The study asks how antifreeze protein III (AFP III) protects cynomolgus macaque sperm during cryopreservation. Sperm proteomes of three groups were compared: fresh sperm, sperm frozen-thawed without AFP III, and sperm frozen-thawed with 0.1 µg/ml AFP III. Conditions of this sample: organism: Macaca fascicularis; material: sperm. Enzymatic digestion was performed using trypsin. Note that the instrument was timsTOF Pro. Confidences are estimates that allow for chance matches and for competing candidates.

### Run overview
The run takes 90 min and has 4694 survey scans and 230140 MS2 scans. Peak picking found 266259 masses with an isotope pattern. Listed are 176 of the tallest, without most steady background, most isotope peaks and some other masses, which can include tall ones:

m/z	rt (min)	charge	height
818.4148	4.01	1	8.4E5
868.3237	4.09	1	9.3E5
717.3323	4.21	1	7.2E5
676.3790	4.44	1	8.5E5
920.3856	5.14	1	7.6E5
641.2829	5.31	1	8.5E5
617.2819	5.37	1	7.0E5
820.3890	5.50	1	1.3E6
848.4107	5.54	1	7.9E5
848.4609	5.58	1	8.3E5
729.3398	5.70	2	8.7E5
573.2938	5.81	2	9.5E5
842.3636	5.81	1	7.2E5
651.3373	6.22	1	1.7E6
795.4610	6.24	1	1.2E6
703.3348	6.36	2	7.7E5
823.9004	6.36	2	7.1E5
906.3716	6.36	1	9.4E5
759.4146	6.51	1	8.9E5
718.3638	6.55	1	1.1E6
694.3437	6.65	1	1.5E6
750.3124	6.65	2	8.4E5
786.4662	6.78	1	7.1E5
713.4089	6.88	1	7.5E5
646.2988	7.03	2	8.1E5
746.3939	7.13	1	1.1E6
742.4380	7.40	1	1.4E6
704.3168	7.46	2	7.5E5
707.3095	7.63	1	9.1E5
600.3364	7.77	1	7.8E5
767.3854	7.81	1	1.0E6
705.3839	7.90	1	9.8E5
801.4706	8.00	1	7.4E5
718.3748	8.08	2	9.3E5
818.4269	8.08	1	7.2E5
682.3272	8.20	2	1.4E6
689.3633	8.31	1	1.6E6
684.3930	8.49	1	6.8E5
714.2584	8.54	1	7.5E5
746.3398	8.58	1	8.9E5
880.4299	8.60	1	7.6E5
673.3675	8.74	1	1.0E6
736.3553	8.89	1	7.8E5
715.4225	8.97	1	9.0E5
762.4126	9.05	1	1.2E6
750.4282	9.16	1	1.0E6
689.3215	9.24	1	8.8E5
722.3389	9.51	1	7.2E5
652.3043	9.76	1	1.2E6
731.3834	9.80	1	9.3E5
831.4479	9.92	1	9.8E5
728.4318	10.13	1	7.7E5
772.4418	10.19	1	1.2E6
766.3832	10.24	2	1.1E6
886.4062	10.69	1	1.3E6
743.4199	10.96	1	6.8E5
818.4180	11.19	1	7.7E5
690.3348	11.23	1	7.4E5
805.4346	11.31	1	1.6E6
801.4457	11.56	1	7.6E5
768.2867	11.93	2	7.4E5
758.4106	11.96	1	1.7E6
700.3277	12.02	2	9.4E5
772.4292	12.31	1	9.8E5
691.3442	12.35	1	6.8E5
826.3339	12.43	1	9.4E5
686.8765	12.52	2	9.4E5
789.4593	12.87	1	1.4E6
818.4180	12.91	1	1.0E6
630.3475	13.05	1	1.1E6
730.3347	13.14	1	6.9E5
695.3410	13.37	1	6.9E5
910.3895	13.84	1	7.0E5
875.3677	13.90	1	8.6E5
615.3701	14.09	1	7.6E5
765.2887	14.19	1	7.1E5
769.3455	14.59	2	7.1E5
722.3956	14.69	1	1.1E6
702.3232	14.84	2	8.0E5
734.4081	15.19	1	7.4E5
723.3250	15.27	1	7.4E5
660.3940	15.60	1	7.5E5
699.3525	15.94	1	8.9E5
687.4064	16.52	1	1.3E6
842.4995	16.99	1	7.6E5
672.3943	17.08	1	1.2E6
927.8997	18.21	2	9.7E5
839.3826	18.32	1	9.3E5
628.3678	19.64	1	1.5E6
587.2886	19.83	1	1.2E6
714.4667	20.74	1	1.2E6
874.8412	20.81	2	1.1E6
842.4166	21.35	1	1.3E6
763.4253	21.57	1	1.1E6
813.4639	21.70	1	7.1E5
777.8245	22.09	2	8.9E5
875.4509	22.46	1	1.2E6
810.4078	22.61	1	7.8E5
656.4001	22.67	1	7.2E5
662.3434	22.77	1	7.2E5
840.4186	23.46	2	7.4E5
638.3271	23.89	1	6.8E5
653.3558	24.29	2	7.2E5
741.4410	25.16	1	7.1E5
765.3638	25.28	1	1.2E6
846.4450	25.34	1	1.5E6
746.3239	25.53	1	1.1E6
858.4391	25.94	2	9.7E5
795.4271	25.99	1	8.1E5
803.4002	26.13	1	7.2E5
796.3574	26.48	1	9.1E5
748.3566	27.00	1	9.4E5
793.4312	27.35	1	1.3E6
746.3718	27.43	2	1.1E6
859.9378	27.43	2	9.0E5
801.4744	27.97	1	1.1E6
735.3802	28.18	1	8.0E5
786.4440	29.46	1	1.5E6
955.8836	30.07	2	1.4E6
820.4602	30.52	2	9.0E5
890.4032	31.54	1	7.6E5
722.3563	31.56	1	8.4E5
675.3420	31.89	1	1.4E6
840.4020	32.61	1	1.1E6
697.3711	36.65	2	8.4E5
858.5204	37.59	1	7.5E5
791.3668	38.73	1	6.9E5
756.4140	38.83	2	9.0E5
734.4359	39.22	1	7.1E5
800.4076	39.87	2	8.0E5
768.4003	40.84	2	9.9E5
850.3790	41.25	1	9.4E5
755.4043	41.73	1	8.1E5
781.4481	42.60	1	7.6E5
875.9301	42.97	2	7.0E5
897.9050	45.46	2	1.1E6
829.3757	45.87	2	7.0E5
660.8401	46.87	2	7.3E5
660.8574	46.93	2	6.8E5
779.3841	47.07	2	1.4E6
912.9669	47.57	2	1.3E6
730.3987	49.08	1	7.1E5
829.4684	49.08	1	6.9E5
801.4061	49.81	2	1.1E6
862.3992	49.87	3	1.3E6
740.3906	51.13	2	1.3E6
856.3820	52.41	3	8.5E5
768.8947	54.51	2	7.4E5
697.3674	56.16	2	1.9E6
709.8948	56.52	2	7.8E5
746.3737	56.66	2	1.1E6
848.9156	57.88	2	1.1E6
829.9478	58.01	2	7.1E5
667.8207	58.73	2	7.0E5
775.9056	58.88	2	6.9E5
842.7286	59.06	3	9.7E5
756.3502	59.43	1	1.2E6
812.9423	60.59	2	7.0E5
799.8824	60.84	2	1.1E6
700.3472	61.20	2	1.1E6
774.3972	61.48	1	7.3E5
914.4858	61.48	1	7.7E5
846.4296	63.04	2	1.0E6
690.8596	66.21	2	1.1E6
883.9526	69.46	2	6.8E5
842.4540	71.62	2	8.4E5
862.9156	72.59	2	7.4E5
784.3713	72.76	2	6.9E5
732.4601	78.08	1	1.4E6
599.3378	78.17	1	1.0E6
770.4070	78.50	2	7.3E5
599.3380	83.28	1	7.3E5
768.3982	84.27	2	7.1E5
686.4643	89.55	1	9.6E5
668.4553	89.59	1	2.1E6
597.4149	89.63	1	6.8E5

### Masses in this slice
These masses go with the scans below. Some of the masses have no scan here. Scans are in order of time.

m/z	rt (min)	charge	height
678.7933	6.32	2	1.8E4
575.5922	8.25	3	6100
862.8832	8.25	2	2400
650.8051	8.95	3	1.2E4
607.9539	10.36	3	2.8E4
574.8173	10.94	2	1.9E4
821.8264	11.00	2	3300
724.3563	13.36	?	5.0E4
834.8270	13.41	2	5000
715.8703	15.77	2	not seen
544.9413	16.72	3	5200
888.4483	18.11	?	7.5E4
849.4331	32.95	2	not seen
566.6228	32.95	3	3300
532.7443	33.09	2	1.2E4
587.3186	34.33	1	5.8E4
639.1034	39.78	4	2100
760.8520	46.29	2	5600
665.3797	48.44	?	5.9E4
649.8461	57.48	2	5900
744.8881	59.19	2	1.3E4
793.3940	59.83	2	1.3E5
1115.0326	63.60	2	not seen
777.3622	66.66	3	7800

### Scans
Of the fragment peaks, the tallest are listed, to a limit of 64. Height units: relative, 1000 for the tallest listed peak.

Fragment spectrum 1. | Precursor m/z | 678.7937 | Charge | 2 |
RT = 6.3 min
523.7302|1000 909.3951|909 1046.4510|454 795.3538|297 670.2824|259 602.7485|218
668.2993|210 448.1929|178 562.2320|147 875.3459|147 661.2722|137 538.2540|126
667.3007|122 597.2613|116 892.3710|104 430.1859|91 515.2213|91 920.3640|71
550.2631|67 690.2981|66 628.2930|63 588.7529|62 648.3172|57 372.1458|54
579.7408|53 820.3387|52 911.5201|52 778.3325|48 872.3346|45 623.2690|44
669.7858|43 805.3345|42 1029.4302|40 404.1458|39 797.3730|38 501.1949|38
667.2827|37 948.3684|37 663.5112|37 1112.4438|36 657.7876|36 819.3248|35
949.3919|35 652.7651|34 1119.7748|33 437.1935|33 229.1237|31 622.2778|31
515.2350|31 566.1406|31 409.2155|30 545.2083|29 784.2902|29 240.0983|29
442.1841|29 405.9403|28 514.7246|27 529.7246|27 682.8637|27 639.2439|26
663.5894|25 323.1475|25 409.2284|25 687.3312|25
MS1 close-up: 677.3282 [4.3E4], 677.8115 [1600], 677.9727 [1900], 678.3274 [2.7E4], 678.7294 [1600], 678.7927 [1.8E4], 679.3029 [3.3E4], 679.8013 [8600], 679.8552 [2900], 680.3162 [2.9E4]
Possible identities:
  YFHNQEEYAR, probability 0.99
Fragment assignments:
  229.1237 y2-NH3
  372.1458 NQE internal
  409.2155 y3
  430.1859 b3-H2O
  448.1929 b3
  514.7246 y8-H2O++
  515.2213 y8-NH3++
  523.7302 y8++
  538.2540 y4
  545.2083 b4-NH3
  562.2320 b4
  588.7529 y9-NH3++
  597.2613 y9++
  667.3007 y5
  669.7858 p-H2O++
  670.2824 p-NH3++
  690.2981 b5
  778.3325 y6-NH3
  795.3538 y6
  819.3248 b6
  892.3710 y7-NH3
  909.3951 y7
  948.3684 b7
  1029.4302 y8-NH3
  1046.4510 y8

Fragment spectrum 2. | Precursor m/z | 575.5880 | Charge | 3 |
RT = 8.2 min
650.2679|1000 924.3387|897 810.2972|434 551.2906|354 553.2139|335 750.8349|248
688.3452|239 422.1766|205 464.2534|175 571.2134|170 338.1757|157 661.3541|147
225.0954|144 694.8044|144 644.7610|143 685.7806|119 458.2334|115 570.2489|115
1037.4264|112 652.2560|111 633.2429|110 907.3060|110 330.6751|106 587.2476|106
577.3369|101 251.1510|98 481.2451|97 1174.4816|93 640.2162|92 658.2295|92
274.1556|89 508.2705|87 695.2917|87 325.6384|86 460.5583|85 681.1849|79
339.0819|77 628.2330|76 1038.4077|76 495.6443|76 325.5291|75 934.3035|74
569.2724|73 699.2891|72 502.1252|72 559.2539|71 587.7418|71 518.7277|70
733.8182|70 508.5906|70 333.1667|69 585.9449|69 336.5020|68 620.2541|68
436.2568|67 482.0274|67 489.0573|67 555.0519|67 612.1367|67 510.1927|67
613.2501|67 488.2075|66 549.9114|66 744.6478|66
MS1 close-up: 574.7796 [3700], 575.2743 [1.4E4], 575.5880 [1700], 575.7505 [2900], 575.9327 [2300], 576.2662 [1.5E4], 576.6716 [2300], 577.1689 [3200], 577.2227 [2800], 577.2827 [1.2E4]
Possible identities:
  SHLVNHLNC[Carbamidomethyl]PMC[Carbamidomethyl]SR, probability 0.99
Fragment assignments:
  225.0954 b2
  325.6384 y5++
  338.1757 b3
  422.1766 y3
  458.2334 b8++
  464.2534 HLVN internal
  551.2906 b5
  553.2139 y4
  587.7418 y9++
  633.2429 y5-NH3
  644.7610 y10++
  650.2679 y5
  685.7806 y11-NH3++
  688.3452 b6
  750.8349 y12++
  810.2972 y6
  907.3060 y7-NH3
  924.3387 y7
  1037.4264 y8
  1174.4816 y9

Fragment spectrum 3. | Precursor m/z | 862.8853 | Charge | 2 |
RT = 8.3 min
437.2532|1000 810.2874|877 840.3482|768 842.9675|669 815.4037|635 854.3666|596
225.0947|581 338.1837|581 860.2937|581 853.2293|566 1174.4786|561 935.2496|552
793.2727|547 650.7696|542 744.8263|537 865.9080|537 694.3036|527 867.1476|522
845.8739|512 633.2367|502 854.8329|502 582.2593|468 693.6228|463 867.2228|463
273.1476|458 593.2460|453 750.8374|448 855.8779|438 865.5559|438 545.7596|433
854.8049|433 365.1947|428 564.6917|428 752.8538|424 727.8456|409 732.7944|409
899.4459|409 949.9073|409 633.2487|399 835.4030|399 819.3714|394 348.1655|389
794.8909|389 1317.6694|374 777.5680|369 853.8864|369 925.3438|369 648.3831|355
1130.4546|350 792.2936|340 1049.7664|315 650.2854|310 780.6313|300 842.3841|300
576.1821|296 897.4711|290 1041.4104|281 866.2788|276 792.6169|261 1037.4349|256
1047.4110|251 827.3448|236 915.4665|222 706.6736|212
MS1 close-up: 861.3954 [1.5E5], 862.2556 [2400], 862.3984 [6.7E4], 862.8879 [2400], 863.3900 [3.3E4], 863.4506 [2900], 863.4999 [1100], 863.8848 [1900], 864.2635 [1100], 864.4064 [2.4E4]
The same neutral mass as scan 2, in a different charge state and at about the same time. Recurring here: scan 2's b2, b3, y8, y9 and y12++.
Possible identities:
  SHLVNHLNC[Carbamidomethyl]PMC[Carbamidomethyl]SR, probability 0.99
Fragment assignments:
  225.0947 b2
  338.1837 b3
  365.1947 NHL internal
  437.2532 b4
  633.2487 y5-NH3
  650.2854 y5
  694.3036 y11++
  750.8374 y12++
  792.2936 y6-H2O
  793.2727 y6-NH3
  819.3714 y13++
  853.8864 p-H2O++
  854.3666 p-NH3++
  897.4711 b8-H2O
  915.4665 b8
  1037.4349 y8
  1174.4786 y9

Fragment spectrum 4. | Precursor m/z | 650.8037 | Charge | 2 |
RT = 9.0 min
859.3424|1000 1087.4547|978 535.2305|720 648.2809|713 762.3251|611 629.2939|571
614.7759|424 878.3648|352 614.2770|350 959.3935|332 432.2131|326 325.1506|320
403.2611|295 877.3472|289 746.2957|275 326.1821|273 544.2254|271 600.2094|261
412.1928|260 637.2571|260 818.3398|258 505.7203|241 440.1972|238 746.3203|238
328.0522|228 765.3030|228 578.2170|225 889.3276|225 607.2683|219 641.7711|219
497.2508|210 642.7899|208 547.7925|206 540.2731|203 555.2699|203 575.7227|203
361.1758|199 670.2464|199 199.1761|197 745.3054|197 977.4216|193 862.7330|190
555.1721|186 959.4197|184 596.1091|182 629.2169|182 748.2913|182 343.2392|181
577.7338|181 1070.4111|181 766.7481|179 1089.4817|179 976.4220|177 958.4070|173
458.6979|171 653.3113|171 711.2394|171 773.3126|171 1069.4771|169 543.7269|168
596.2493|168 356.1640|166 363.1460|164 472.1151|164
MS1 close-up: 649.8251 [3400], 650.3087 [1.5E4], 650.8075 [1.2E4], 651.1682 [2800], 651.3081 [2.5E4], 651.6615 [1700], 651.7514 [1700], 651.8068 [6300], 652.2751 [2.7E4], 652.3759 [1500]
Possible identities: no peptide assigned

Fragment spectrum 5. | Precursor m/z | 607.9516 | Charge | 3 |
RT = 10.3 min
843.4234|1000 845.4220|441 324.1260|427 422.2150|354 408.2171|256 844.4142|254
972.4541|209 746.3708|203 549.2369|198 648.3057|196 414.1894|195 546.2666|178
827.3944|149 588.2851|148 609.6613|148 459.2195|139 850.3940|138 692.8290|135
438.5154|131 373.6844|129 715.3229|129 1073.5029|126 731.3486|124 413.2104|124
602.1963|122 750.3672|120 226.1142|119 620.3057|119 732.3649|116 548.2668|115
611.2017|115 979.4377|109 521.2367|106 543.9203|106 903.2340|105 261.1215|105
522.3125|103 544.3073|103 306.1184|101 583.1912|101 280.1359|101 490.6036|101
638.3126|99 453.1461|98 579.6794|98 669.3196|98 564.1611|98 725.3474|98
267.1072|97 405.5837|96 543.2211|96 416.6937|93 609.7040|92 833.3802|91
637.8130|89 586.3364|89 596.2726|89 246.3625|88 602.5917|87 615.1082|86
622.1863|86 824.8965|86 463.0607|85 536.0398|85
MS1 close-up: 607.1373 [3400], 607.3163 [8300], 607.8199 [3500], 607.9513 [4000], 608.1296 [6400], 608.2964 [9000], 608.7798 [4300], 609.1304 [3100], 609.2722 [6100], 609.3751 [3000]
Possible identities:
  GEHPQVTTEPCGPWKR, probability 0.99
Fragment assignments:
  306.1184 b3-H2O
  324.1260 b3
  373.6844 y6++
  416.6937 b8-H2O++
  422.2150 y7++
  549.2369 b5
  586.3364 y4
  620.3057 a6
  648.3057 b6
  692.8290 y12-NH3++
  731.3486 b7-H2O
  746.3708 y6
  833.3802 b8-NH3
  843.4234 y7
  850.3940 b8
  972.4541 y8
  979.4377 b9
  1073.5029 y9

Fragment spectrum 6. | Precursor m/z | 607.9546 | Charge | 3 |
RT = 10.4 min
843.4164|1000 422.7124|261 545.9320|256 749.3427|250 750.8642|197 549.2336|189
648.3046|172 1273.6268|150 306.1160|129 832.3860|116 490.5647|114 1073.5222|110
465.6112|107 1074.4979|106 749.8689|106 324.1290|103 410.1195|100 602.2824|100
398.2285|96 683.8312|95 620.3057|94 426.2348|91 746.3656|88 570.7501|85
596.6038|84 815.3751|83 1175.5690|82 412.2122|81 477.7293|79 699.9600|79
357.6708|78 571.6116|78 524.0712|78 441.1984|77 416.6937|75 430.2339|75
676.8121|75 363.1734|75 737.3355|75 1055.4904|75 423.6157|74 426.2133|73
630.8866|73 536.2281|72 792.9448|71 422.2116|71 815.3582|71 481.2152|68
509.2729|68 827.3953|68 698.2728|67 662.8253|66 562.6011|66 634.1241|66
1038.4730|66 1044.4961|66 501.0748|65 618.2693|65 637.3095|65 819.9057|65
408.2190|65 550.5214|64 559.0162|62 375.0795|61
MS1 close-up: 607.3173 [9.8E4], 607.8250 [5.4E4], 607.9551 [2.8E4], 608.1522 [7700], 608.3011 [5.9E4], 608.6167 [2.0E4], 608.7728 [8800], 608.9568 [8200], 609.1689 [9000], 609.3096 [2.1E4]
Same precursor as scan 5 and at about the same time. Shared peaks include scan 5's b3, b5, b6, y6, y7, y7++ and y9.
Possible identities:
  GEHPQVTTEPCGPWKR, probability 0.90
Fragment assignments:
  306.1160 b3-H2O
  324.1290 b3
  363.1734 HPQ internal
  416.6937 b8-H2O++
  422.2116 y7++
  477.7293 y8-H2O++
  481.2152 b9-H2O++
  545.9320 y14+++
  549.2336 b5
  602.2824 p-NH3+++
  620.3057 a6
  637.3095 y11++
  648.3046 b6
  746.3656 y6
  749.3427 b7
  749.8689 y13++
  815.3751 b15-H2O++
  832.3860 b8-H2O
  843.4164 y7
  1055.4904 y9-H2O
  1073.5222 y9
  1273.6268 y11

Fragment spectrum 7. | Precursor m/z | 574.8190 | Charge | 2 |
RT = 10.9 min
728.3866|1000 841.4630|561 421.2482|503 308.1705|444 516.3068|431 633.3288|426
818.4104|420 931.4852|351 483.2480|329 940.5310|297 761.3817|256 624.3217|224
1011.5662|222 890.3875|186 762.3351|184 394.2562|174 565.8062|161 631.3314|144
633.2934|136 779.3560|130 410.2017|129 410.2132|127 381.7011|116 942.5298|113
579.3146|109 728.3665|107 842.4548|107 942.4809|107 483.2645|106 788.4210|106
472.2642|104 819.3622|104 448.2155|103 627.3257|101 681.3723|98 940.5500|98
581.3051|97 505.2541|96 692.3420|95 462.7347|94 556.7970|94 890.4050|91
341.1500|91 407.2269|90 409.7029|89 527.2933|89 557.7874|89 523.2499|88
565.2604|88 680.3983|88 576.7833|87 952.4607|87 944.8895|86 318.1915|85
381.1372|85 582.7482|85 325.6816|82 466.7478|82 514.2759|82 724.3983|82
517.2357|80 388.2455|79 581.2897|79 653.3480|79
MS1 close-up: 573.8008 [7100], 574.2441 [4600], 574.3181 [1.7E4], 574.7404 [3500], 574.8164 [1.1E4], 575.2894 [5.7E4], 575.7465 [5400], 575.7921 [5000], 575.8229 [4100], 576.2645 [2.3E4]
Possible identities:
  HAVLPDQGIAK, probability 0.99
Fragment assignments:
  308.1705 b3
  388.2455 y4
  409.7029 b8++
  421.2482 b4
  516.3068 y5
  565.8062 p-H2O++
  631.3314 y6
  633.3288 b6
  728.3866 y7
  761.3817 b7
  818.4104 b8
  841.4630 y8
  931.4852 b9
  940.5500 y9
  1011.5662 y10

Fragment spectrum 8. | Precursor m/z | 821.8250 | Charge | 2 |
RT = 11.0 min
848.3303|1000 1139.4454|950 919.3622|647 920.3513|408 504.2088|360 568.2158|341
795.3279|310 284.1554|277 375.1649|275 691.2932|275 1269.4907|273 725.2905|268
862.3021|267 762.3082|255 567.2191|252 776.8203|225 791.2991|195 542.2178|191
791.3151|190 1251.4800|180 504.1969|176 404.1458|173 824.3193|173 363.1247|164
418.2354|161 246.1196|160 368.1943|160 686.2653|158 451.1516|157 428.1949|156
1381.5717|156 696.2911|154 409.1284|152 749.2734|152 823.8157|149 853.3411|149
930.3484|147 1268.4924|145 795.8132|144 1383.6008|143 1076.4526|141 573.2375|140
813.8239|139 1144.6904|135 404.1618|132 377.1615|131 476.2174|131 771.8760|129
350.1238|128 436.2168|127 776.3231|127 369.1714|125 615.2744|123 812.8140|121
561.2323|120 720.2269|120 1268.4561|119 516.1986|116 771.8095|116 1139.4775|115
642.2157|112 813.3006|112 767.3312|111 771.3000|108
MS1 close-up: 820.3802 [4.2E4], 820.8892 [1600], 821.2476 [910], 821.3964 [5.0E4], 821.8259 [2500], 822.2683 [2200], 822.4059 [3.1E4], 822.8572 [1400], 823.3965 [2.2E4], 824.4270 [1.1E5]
Possible identities:
  TC[Carbamidomethyl]LEGYAGSHC[Carbamidomethyl]EMK, probability 0.99
Fragment assignments:
  375.1649 b3
  504.2088 b4
  561.2323 b5
  567.2191 y4
  686.2653 y5-H2O
  691.2932 y12++
  762.3082 y13-H2O++
  767.3312 a7
  771.3000 y13++
  791.3151 y6
  795.3279 b7
  812.8140 p-H2O++
  813.3006 p-NH3++
  848.3303 y7
  919.3622 y8
  1076.4526 b10
  1139.4454 y10
  1251.4800 y11-NH3
  1268.4924 y11
  1381.5717 y12

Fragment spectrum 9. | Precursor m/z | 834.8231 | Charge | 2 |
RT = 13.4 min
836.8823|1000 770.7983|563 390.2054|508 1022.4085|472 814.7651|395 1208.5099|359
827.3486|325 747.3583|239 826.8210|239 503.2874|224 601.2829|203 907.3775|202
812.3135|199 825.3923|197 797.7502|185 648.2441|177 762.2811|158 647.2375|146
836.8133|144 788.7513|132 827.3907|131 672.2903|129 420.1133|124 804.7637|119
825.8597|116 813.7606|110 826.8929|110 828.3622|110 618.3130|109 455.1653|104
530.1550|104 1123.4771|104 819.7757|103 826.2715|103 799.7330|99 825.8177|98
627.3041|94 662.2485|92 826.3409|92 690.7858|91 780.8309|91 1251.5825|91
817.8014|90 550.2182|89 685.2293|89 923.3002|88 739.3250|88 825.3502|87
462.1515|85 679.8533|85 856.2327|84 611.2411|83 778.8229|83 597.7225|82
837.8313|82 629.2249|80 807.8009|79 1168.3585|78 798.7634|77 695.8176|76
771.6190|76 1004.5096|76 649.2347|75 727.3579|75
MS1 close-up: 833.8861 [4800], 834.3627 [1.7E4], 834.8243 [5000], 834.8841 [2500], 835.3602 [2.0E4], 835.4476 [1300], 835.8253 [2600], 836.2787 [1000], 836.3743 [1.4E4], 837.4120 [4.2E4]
Possible identities:
  GAC[Carbamidomethyl]N[Deamidated]GSVDC[Carbamidomethyl]EDITNR, probability 0.95
Fragment assignments:
  390.2054 y3
  420.1133 C[Carbamidomethyl]N[Deamidated]GS internal
  503.2874 y4
  530.1550 b6-H2O
  601.2829 y5-NH3
  618.3130 y5
  629.2249 b7-H2O
  647.2375 b7
  690.7858 y12++
  747.3583 y6
  762.2811 y13-NH3++
  770.7983 y13++
  825.8177 p-H2O++
  907.3775 y7
  1022.4085 y8
  1208.5099 y10

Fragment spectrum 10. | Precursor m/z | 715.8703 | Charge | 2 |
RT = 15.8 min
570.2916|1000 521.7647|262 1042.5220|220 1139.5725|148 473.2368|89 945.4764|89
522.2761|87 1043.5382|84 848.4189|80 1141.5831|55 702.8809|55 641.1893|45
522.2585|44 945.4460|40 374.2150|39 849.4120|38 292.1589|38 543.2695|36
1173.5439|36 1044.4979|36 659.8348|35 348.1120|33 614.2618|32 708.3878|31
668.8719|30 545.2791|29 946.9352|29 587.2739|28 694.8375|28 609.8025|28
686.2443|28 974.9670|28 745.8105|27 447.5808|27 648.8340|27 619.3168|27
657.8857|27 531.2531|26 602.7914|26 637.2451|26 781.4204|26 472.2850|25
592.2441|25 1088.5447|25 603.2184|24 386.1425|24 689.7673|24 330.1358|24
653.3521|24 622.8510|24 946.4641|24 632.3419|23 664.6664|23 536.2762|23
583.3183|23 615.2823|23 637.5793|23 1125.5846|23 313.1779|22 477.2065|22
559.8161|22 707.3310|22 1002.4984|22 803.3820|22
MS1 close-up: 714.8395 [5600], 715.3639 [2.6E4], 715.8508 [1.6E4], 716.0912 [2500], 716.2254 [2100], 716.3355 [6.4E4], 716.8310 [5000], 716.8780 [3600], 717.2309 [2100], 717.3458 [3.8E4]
Possible identities:
  YKPPPTMEIQAR, probability 0.85
Fragment assignments:
  292.1589 b2
  374.2150 y3
  473.2368 y8++
  521.7647 y9++
  570.2916 y10++
  583.3183 b5
  848.4189 y7
  945.4764 y8
  1042.5220 y9
  1139.5725 y10

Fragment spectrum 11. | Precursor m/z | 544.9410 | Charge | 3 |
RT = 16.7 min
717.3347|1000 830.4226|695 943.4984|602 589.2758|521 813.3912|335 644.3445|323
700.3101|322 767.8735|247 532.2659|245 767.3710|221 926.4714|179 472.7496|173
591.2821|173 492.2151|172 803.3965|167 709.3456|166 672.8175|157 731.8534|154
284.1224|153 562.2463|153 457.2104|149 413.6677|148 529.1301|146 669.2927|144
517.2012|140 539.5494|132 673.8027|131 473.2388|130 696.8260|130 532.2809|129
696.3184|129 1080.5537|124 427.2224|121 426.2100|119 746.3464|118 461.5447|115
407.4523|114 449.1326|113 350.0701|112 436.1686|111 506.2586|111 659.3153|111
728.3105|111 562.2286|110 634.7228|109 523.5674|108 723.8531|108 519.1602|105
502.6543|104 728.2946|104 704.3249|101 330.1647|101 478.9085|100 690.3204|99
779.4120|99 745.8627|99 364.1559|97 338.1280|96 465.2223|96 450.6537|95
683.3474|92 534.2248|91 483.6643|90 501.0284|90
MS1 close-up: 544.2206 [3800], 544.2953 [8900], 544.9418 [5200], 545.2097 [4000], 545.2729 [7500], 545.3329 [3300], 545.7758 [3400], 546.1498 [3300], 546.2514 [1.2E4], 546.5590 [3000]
Possible identities:
  VAVN[Ammonia-loss]DAHLLQYNHR, probability 0.65
Fragment assignments:
  426.2100 y3
  532.2659 y8-NH3++
  589.2758 y4
  673.8027 y11-NH3++
  690.3204 b7
  700.3101 y5-NH3
  717.3347 y5
  731.8534 y12++
  767.3710 y13++
  767.8735 y13++ M+1
  803.3965 b8
  813.3912 y6-NH3
  830.4226 y6
  926.4714 y7-NH3
  943.4984 y7
  1080.5537 y8

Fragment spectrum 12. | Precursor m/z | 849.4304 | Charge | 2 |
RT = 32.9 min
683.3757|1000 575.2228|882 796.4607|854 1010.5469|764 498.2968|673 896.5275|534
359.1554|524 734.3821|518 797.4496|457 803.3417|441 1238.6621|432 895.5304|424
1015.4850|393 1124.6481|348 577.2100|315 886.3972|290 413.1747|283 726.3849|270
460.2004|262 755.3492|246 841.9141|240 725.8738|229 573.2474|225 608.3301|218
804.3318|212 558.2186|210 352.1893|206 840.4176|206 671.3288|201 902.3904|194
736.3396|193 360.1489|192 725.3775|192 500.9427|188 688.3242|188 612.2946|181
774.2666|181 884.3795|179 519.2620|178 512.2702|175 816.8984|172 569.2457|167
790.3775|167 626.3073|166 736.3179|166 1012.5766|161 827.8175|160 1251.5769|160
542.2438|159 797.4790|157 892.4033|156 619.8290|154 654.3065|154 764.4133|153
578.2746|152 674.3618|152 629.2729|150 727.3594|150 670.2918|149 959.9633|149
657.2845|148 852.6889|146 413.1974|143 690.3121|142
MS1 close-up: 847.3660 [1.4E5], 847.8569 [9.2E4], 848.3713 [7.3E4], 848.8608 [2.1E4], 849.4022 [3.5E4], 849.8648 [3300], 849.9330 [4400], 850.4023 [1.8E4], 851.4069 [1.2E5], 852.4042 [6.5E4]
Possible identities:
  TEQTDIDVLGQHLTK, probability 0.99
Fragment assignments:
  359.1554 b3
  460.2004 b4
  498.2968 y4
  575.2228 b5
  619.8290 y11++
  670.2918 b6-H2O
  683.3757 y6
  688.3242 b6
  725.3775 y13-H2O++
  725.8738 b13++
  734.3821 y13++
  796.4607 y7
  803.3417 b7
  840.4176 p-H2O++
  884.3795 b8-H2O
  895.5304 y8
  902.3904 b8
  1010.5469 y9
  1015.4850 b9
  1238.6621 y11

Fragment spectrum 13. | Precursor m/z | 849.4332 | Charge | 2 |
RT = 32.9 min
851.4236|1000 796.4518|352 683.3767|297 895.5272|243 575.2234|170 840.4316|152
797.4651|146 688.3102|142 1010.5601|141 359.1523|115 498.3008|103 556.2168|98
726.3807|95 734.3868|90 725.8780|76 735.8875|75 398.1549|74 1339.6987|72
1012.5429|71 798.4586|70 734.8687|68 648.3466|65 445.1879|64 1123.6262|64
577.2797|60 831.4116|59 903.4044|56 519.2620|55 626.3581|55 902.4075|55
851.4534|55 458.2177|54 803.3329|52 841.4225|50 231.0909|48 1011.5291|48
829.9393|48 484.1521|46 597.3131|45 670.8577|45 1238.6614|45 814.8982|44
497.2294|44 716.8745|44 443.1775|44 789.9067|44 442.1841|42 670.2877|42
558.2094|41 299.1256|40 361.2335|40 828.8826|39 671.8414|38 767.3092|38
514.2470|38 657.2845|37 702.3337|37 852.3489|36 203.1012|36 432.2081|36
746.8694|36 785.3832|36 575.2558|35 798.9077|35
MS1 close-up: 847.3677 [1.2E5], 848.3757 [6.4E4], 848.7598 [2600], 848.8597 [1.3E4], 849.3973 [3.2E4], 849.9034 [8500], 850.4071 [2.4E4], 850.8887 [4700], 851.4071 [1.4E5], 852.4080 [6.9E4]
The same precursor as scan 12 and at about the same time. Shared peaks include that scan's b8, y4, y6, y7, y8, y9, y11 and y13++.
Possible identities:
  TEQTDIDVLGQHLTK, probability 0.99
Fragment assignments:
  203.1012 a2
  231.0909 b2
  359.1523 b3
  442.1841 b4-H2O
  443.1775 b4-NH3
  445.1879 TDID internal
  458.2177 QTDI internal
  498.3008 y4
  558.2094 b5-NH3
  575.2234 b5
  626.3581 y5
  670.2877 b6-H2O
  683.3767 y6
  688.3102 b6
  725.8780 y13-NH3++
  726.3807 y13-NH3++ M+1
  734.3868 y13++
  789.9067 y14-H2O++
  796.4518 y7
  798.9077 y14++
  803.3329 b7
  840.4316 p-H2O++
  895.5272 y8
  902.4075 b8
  903.4044 b8 M+1
  1010.5601 y9
  1123.6262 y10
  1238.6614 y11
  1339.6987 y12

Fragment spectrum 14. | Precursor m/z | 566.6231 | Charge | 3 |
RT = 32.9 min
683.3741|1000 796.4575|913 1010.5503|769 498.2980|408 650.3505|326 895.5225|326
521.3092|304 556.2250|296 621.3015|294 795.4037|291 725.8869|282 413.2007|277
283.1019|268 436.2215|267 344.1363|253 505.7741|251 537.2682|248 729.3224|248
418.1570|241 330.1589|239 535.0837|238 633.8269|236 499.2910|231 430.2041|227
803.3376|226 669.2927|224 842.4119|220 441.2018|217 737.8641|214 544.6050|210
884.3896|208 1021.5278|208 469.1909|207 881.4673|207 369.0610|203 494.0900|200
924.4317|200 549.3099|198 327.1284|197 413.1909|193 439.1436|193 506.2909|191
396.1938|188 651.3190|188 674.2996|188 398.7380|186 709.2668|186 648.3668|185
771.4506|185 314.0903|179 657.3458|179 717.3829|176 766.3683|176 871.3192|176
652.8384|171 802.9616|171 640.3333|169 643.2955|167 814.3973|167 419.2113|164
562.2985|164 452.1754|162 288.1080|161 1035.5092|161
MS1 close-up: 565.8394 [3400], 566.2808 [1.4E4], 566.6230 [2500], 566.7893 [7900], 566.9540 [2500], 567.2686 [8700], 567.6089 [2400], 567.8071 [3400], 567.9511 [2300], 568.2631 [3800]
The same neutral mass as scan 12, at another charge and at about the same time. The peaks in common include that scan's b7, y4, y6, y7, y8 and y9.
Possible identities:
  TEQTDIDVLGQHLTK, probability 0.90
Fragment assignments:
  330.1589 TDI internal
  436.2215 LGQH internal
  498.2980 y4
  505.7741 y9++
  683.3741 y6
  796.4575 y7
  803.3376 b7
  884.3896 b8-H2O
  895.5225 y8
  1010.5503 y9

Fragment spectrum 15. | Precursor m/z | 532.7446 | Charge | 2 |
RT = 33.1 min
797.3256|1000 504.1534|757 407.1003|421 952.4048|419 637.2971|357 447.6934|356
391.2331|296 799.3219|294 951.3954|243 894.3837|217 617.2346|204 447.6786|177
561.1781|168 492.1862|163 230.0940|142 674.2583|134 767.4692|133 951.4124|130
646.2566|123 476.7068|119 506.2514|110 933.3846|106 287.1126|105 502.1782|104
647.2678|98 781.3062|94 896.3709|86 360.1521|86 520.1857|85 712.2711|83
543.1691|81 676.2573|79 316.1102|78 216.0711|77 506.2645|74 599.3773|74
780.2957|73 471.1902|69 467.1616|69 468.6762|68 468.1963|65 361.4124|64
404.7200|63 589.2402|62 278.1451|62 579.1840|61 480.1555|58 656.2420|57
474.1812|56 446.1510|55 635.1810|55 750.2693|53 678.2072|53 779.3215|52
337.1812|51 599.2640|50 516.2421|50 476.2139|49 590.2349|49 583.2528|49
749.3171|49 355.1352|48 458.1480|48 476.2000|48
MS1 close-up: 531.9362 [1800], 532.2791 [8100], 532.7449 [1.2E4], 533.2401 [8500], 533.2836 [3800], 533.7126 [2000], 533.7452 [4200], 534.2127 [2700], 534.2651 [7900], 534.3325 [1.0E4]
Possible identities:
  LGPC[Carbamidomethyl]MDIMK, probability 0.99
Fragment assignments:
  391.2331 y3
  407.1003 C[Carbamidomethyl]MD internal
  446.1510 GPC[Carbamidomethyl]M internal
  447.6934 y7++
  476.2139 y8++
  504.1534 PC[Carbamidomethyl]MD internal
  506.2645 y4
  520.1857 C[Carbamidomethyl]MDI internal
  617.2346 PC[Carbamidomethyl]MDI internal
  637.2971 y5
  656.2420 b6-H2O
  674.2583 b6
  779.3215 y6-H2O
  780.2957 y6-NH3
  797.3256 y6
  894.3837 y7
  933.3846 y8-H2O
  951.4124 y8

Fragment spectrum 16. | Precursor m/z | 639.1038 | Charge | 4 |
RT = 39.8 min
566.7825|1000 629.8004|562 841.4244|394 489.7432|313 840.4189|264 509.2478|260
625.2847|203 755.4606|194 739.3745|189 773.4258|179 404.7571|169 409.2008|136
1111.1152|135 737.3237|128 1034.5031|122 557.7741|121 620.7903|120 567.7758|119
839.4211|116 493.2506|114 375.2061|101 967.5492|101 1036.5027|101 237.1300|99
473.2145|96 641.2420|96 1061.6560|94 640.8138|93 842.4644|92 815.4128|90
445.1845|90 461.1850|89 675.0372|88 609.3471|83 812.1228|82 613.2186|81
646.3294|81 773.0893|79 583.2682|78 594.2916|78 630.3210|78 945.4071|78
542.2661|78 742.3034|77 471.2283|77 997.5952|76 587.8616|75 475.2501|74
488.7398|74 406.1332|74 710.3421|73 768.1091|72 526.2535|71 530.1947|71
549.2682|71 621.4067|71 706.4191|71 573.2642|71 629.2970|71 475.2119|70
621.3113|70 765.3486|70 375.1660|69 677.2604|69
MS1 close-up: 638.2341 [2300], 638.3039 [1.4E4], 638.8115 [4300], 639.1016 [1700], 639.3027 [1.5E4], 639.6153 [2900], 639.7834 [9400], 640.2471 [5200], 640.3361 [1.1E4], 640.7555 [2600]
Possible identities:
  HVPTLQVLRPGLVVVHAEDGTTSK, probability 0.30
Fragment assignments:
  237.1300 b2
  473.2145 y9++
  475.2501 y5-H2O
  493.2506 y5
  737.3237 y7
  755.4606 b14++
  773.0893 y22+++
  773.4258 y22+++ M+1
  945.4071 y9

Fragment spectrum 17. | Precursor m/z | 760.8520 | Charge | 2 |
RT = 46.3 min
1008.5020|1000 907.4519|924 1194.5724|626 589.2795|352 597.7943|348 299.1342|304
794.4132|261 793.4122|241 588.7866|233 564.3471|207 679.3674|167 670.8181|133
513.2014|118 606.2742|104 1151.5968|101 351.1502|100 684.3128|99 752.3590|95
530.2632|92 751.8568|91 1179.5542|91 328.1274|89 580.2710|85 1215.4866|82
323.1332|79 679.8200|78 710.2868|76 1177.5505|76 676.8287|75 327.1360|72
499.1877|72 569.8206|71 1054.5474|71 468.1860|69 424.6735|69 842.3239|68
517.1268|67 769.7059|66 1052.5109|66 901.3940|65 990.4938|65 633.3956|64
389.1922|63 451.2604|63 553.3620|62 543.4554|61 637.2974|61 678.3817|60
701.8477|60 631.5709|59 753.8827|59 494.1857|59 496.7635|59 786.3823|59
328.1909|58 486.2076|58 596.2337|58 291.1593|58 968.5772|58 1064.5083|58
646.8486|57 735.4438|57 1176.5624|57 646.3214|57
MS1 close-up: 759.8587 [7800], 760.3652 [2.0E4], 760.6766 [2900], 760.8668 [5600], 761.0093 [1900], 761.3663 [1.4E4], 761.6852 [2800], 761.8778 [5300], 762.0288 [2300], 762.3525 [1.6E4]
Possible identities:
  YYWTNNDLYIR, probability 0.99
Fragment assignments:
  299.1342 a2
  327.1360 b2
  451.2604 y3
  513.2014 b3
  564.3471 y4
  588.7866 y9-H2O++
  589.2795 y9-NH3++
  596.2337 b4-H2O
  597.7943 y9++
  670.8181 y10-NH3++
  679.3674 y5
  710.2868 b5-H2O
  751.8568 p-H2O++
  752.3590 p-H2O++ M+1
  793.4122 y6
  842.3239 b6
  907.4519 y7
  990.4938 y8-H2O
  1008.5020 y8
  1176.5624 y9-H2O
  1177.5505 y9-NH3
  1194.5724 y9
  1215.4866 b9-H2O

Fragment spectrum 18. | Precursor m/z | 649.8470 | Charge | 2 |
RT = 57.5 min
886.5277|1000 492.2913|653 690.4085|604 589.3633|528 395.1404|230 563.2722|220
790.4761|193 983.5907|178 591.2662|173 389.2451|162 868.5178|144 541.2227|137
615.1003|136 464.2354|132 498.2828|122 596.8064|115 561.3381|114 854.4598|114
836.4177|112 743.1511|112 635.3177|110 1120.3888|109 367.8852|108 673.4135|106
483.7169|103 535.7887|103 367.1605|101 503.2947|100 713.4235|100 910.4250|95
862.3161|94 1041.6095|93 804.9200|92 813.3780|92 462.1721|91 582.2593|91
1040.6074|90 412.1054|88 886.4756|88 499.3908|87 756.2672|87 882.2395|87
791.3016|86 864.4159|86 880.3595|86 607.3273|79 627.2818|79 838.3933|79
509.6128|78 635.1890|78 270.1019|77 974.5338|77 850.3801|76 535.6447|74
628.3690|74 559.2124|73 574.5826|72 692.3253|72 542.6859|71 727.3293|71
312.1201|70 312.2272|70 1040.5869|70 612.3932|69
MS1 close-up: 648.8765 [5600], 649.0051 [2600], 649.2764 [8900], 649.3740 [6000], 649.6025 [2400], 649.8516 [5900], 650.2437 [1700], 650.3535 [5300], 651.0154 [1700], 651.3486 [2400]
Possible identities:
  EEGPPVTTVLTR, probability 0.99
Fragment assignments:
  389.2451 y3
  492.2913 y9++
  589.3633 y5
  591.2662 b6-H2O
  690.4085 y6
  692.3253 b7-H2O
  868.5178 y8-H2O
  886.5277 y8
  983.5907 y9
  1040.6074 y10
  1041.6095 y10 M+1

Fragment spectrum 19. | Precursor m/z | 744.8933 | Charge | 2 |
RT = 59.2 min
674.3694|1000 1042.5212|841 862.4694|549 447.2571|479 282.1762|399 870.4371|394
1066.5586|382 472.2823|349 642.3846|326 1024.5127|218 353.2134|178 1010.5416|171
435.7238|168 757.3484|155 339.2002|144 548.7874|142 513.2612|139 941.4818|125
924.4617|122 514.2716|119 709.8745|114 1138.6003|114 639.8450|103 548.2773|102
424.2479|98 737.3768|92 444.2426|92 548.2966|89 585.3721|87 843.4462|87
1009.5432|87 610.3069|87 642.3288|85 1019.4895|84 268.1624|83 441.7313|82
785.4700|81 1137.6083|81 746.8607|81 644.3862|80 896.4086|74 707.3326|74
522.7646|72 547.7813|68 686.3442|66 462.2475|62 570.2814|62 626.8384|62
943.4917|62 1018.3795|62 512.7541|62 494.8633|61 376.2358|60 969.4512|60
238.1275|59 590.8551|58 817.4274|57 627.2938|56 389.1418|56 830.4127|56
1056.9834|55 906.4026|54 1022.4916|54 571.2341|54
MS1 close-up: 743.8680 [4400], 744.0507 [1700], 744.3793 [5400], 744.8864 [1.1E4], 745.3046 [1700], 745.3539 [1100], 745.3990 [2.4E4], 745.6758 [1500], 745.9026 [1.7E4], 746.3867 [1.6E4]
Possible identities:
  KWQAQDLATPLAF, probability 0.99
Fragment assignments:
  282.1762 PLA internal
  435.7238 b7++
  447.2571 y4
  512.7541 b9-H2O++
  514.2716 b4
  548.2966 y5
  570.2814 b10++
  626.8384 b11++
  642.3288 b5
  757.3484 b6
  870.4371 b7
  924.4617 b8-NH3
  941.4818 b8
  1024.5127 b9-H2O
  1042.5212 b9

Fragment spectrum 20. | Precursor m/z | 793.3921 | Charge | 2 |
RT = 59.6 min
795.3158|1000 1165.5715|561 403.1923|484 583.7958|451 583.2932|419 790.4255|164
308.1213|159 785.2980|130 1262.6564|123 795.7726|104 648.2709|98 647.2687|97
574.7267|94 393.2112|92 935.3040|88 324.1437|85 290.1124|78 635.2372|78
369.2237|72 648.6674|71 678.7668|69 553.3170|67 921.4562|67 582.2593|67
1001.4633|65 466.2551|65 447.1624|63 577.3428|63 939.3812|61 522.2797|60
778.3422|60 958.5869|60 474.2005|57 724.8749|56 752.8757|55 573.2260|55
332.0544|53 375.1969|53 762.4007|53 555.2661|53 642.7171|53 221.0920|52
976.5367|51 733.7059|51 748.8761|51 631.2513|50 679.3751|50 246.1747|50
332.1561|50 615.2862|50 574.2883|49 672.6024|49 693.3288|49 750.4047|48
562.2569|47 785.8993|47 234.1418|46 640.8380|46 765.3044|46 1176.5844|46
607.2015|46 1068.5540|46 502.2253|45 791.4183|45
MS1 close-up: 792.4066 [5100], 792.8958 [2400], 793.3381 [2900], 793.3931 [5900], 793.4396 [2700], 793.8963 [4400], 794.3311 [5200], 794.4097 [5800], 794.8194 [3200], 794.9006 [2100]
Possible identities:
  GYSIPFMGSDVSVVK, probability 0.90
Fragment assignments:
  221.0920 b2
  246.1747 y2
  290.1124 b3-H2O
  308.1213 b3
  403.1923 b4-H2O
  574.2883 y11-H2O++
  583.2932 y11++
  583.7958 y11++ M+1
  778.3422 b7-H2O
  790.4255 y8
  921.4562 y9
  1068.5540 y10
  1165.5715 y11

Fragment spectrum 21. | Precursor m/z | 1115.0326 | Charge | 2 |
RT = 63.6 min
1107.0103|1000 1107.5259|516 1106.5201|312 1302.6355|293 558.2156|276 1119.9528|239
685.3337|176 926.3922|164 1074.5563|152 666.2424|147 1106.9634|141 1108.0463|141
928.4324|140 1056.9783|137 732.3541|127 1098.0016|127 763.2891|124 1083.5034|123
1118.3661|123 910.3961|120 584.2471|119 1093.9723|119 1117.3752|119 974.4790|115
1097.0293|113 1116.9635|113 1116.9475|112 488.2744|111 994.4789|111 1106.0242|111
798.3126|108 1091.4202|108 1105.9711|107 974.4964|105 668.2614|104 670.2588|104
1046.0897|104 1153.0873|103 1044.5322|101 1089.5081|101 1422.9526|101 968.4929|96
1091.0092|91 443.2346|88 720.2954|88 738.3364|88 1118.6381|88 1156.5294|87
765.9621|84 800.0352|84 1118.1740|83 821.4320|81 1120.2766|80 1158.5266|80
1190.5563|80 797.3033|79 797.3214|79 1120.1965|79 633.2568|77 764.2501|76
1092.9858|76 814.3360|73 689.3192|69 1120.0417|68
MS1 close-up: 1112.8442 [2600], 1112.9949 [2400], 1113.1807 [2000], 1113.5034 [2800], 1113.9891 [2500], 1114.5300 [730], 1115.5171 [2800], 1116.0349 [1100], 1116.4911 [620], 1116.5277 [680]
Possible identities:
  QNSNNQQIIDTLENELAER, probability 0.90
Fragment assignments:
  488.2744 y4
  558.2156 b5
  668.2614 b6-H2O
  797.3214 b7-NH3
  814.3360 b7
  910.3961 b8-NH3
  1074.5563 y9
  1106.0242 p-H2O++
  1106.5201 p-NH3++
  1302.6355 y11

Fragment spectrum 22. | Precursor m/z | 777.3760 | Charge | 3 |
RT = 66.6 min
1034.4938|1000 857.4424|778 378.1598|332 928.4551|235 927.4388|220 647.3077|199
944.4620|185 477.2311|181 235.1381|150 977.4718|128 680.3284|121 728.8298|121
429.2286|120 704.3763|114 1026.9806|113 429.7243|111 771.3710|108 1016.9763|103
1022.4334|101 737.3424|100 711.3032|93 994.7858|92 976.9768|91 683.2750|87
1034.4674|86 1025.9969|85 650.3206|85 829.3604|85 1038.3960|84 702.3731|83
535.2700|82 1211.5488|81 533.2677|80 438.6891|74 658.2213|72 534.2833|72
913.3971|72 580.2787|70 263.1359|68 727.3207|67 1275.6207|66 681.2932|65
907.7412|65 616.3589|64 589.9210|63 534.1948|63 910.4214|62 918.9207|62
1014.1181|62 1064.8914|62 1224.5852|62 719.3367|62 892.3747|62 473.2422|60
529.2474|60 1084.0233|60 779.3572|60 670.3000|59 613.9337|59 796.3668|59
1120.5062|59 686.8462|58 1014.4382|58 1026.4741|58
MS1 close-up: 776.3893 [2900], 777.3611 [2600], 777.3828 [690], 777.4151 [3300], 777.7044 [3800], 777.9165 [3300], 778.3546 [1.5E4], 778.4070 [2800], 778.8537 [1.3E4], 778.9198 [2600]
Possible identities:
  YVDVSENHLTDLSPLNYLTH, probability 0.90
Fragment assignments:
  235.1381 a2
  263.1359 b2
  378.1598 b3
  429.2286 y7++
  477.2311 b4
  529.2474 b9++
  533.2677 y4
  647.3077 y5
  702.3731 PLNYLT internal
  728.8298 b13-NH3++
  737.3424 b13++
  771.3710 p-H2O+++
  857.4424 y7
  918.9207 y16-NH3++
  927.4388 y16++
  944.4620 y8
  976.9768 y17++
  977.4718 y17++ M+1
  1025.9969 y18-NH3++
  1034.4938 y18++
  1084.0233 y19++

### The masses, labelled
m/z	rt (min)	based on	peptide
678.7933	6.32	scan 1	YFHNQEEYAR
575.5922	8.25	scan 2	SHLVNHLNC[Carbamidomethyl]PMC[Carbamidomethyl]SR
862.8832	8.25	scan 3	SHLVNHLNC[Carbamidomethyl]PMC[Carbamidomethyl]SR
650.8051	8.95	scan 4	no label
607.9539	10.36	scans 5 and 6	GEHPQVTTEPCGPWKR
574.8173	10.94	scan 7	HAVLPDQGIAK
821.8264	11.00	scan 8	TC[Carbamidomethyl]LEGYAGSHC[Carbamidomethyl]EMK
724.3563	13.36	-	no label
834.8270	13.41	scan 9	GAC[Carbamidomethyl]N[Deamidated]GSVDC[Carbamidomethyl]EDITNR
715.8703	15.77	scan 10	YKPPPTMEIQAR
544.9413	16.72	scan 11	VAVN[Ammonia-loss]DAHLLQYNHR (uncertain)
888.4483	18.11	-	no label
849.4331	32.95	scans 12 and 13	TEQTDIDVLGQHLTK
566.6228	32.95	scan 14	TEQTDIDVLGQHLTK
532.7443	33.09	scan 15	LGPC[Carbamidomethyl]MDIMK
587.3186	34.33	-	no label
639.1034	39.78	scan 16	HVPTLQVLRPGLVVVHAEDGTTSK (only a guess)
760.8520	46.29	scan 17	YYWTNNDLYIR
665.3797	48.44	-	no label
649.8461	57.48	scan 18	EEGPPVTTVLTR
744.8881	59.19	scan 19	KWQAQDLATPLAF
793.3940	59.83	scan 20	GYSIPFMGSDVSVVK
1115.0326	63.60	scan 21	QNSNNQQIIDTLENELAER
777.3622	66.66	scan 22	YVDVSENHLTDLSPLNYLTH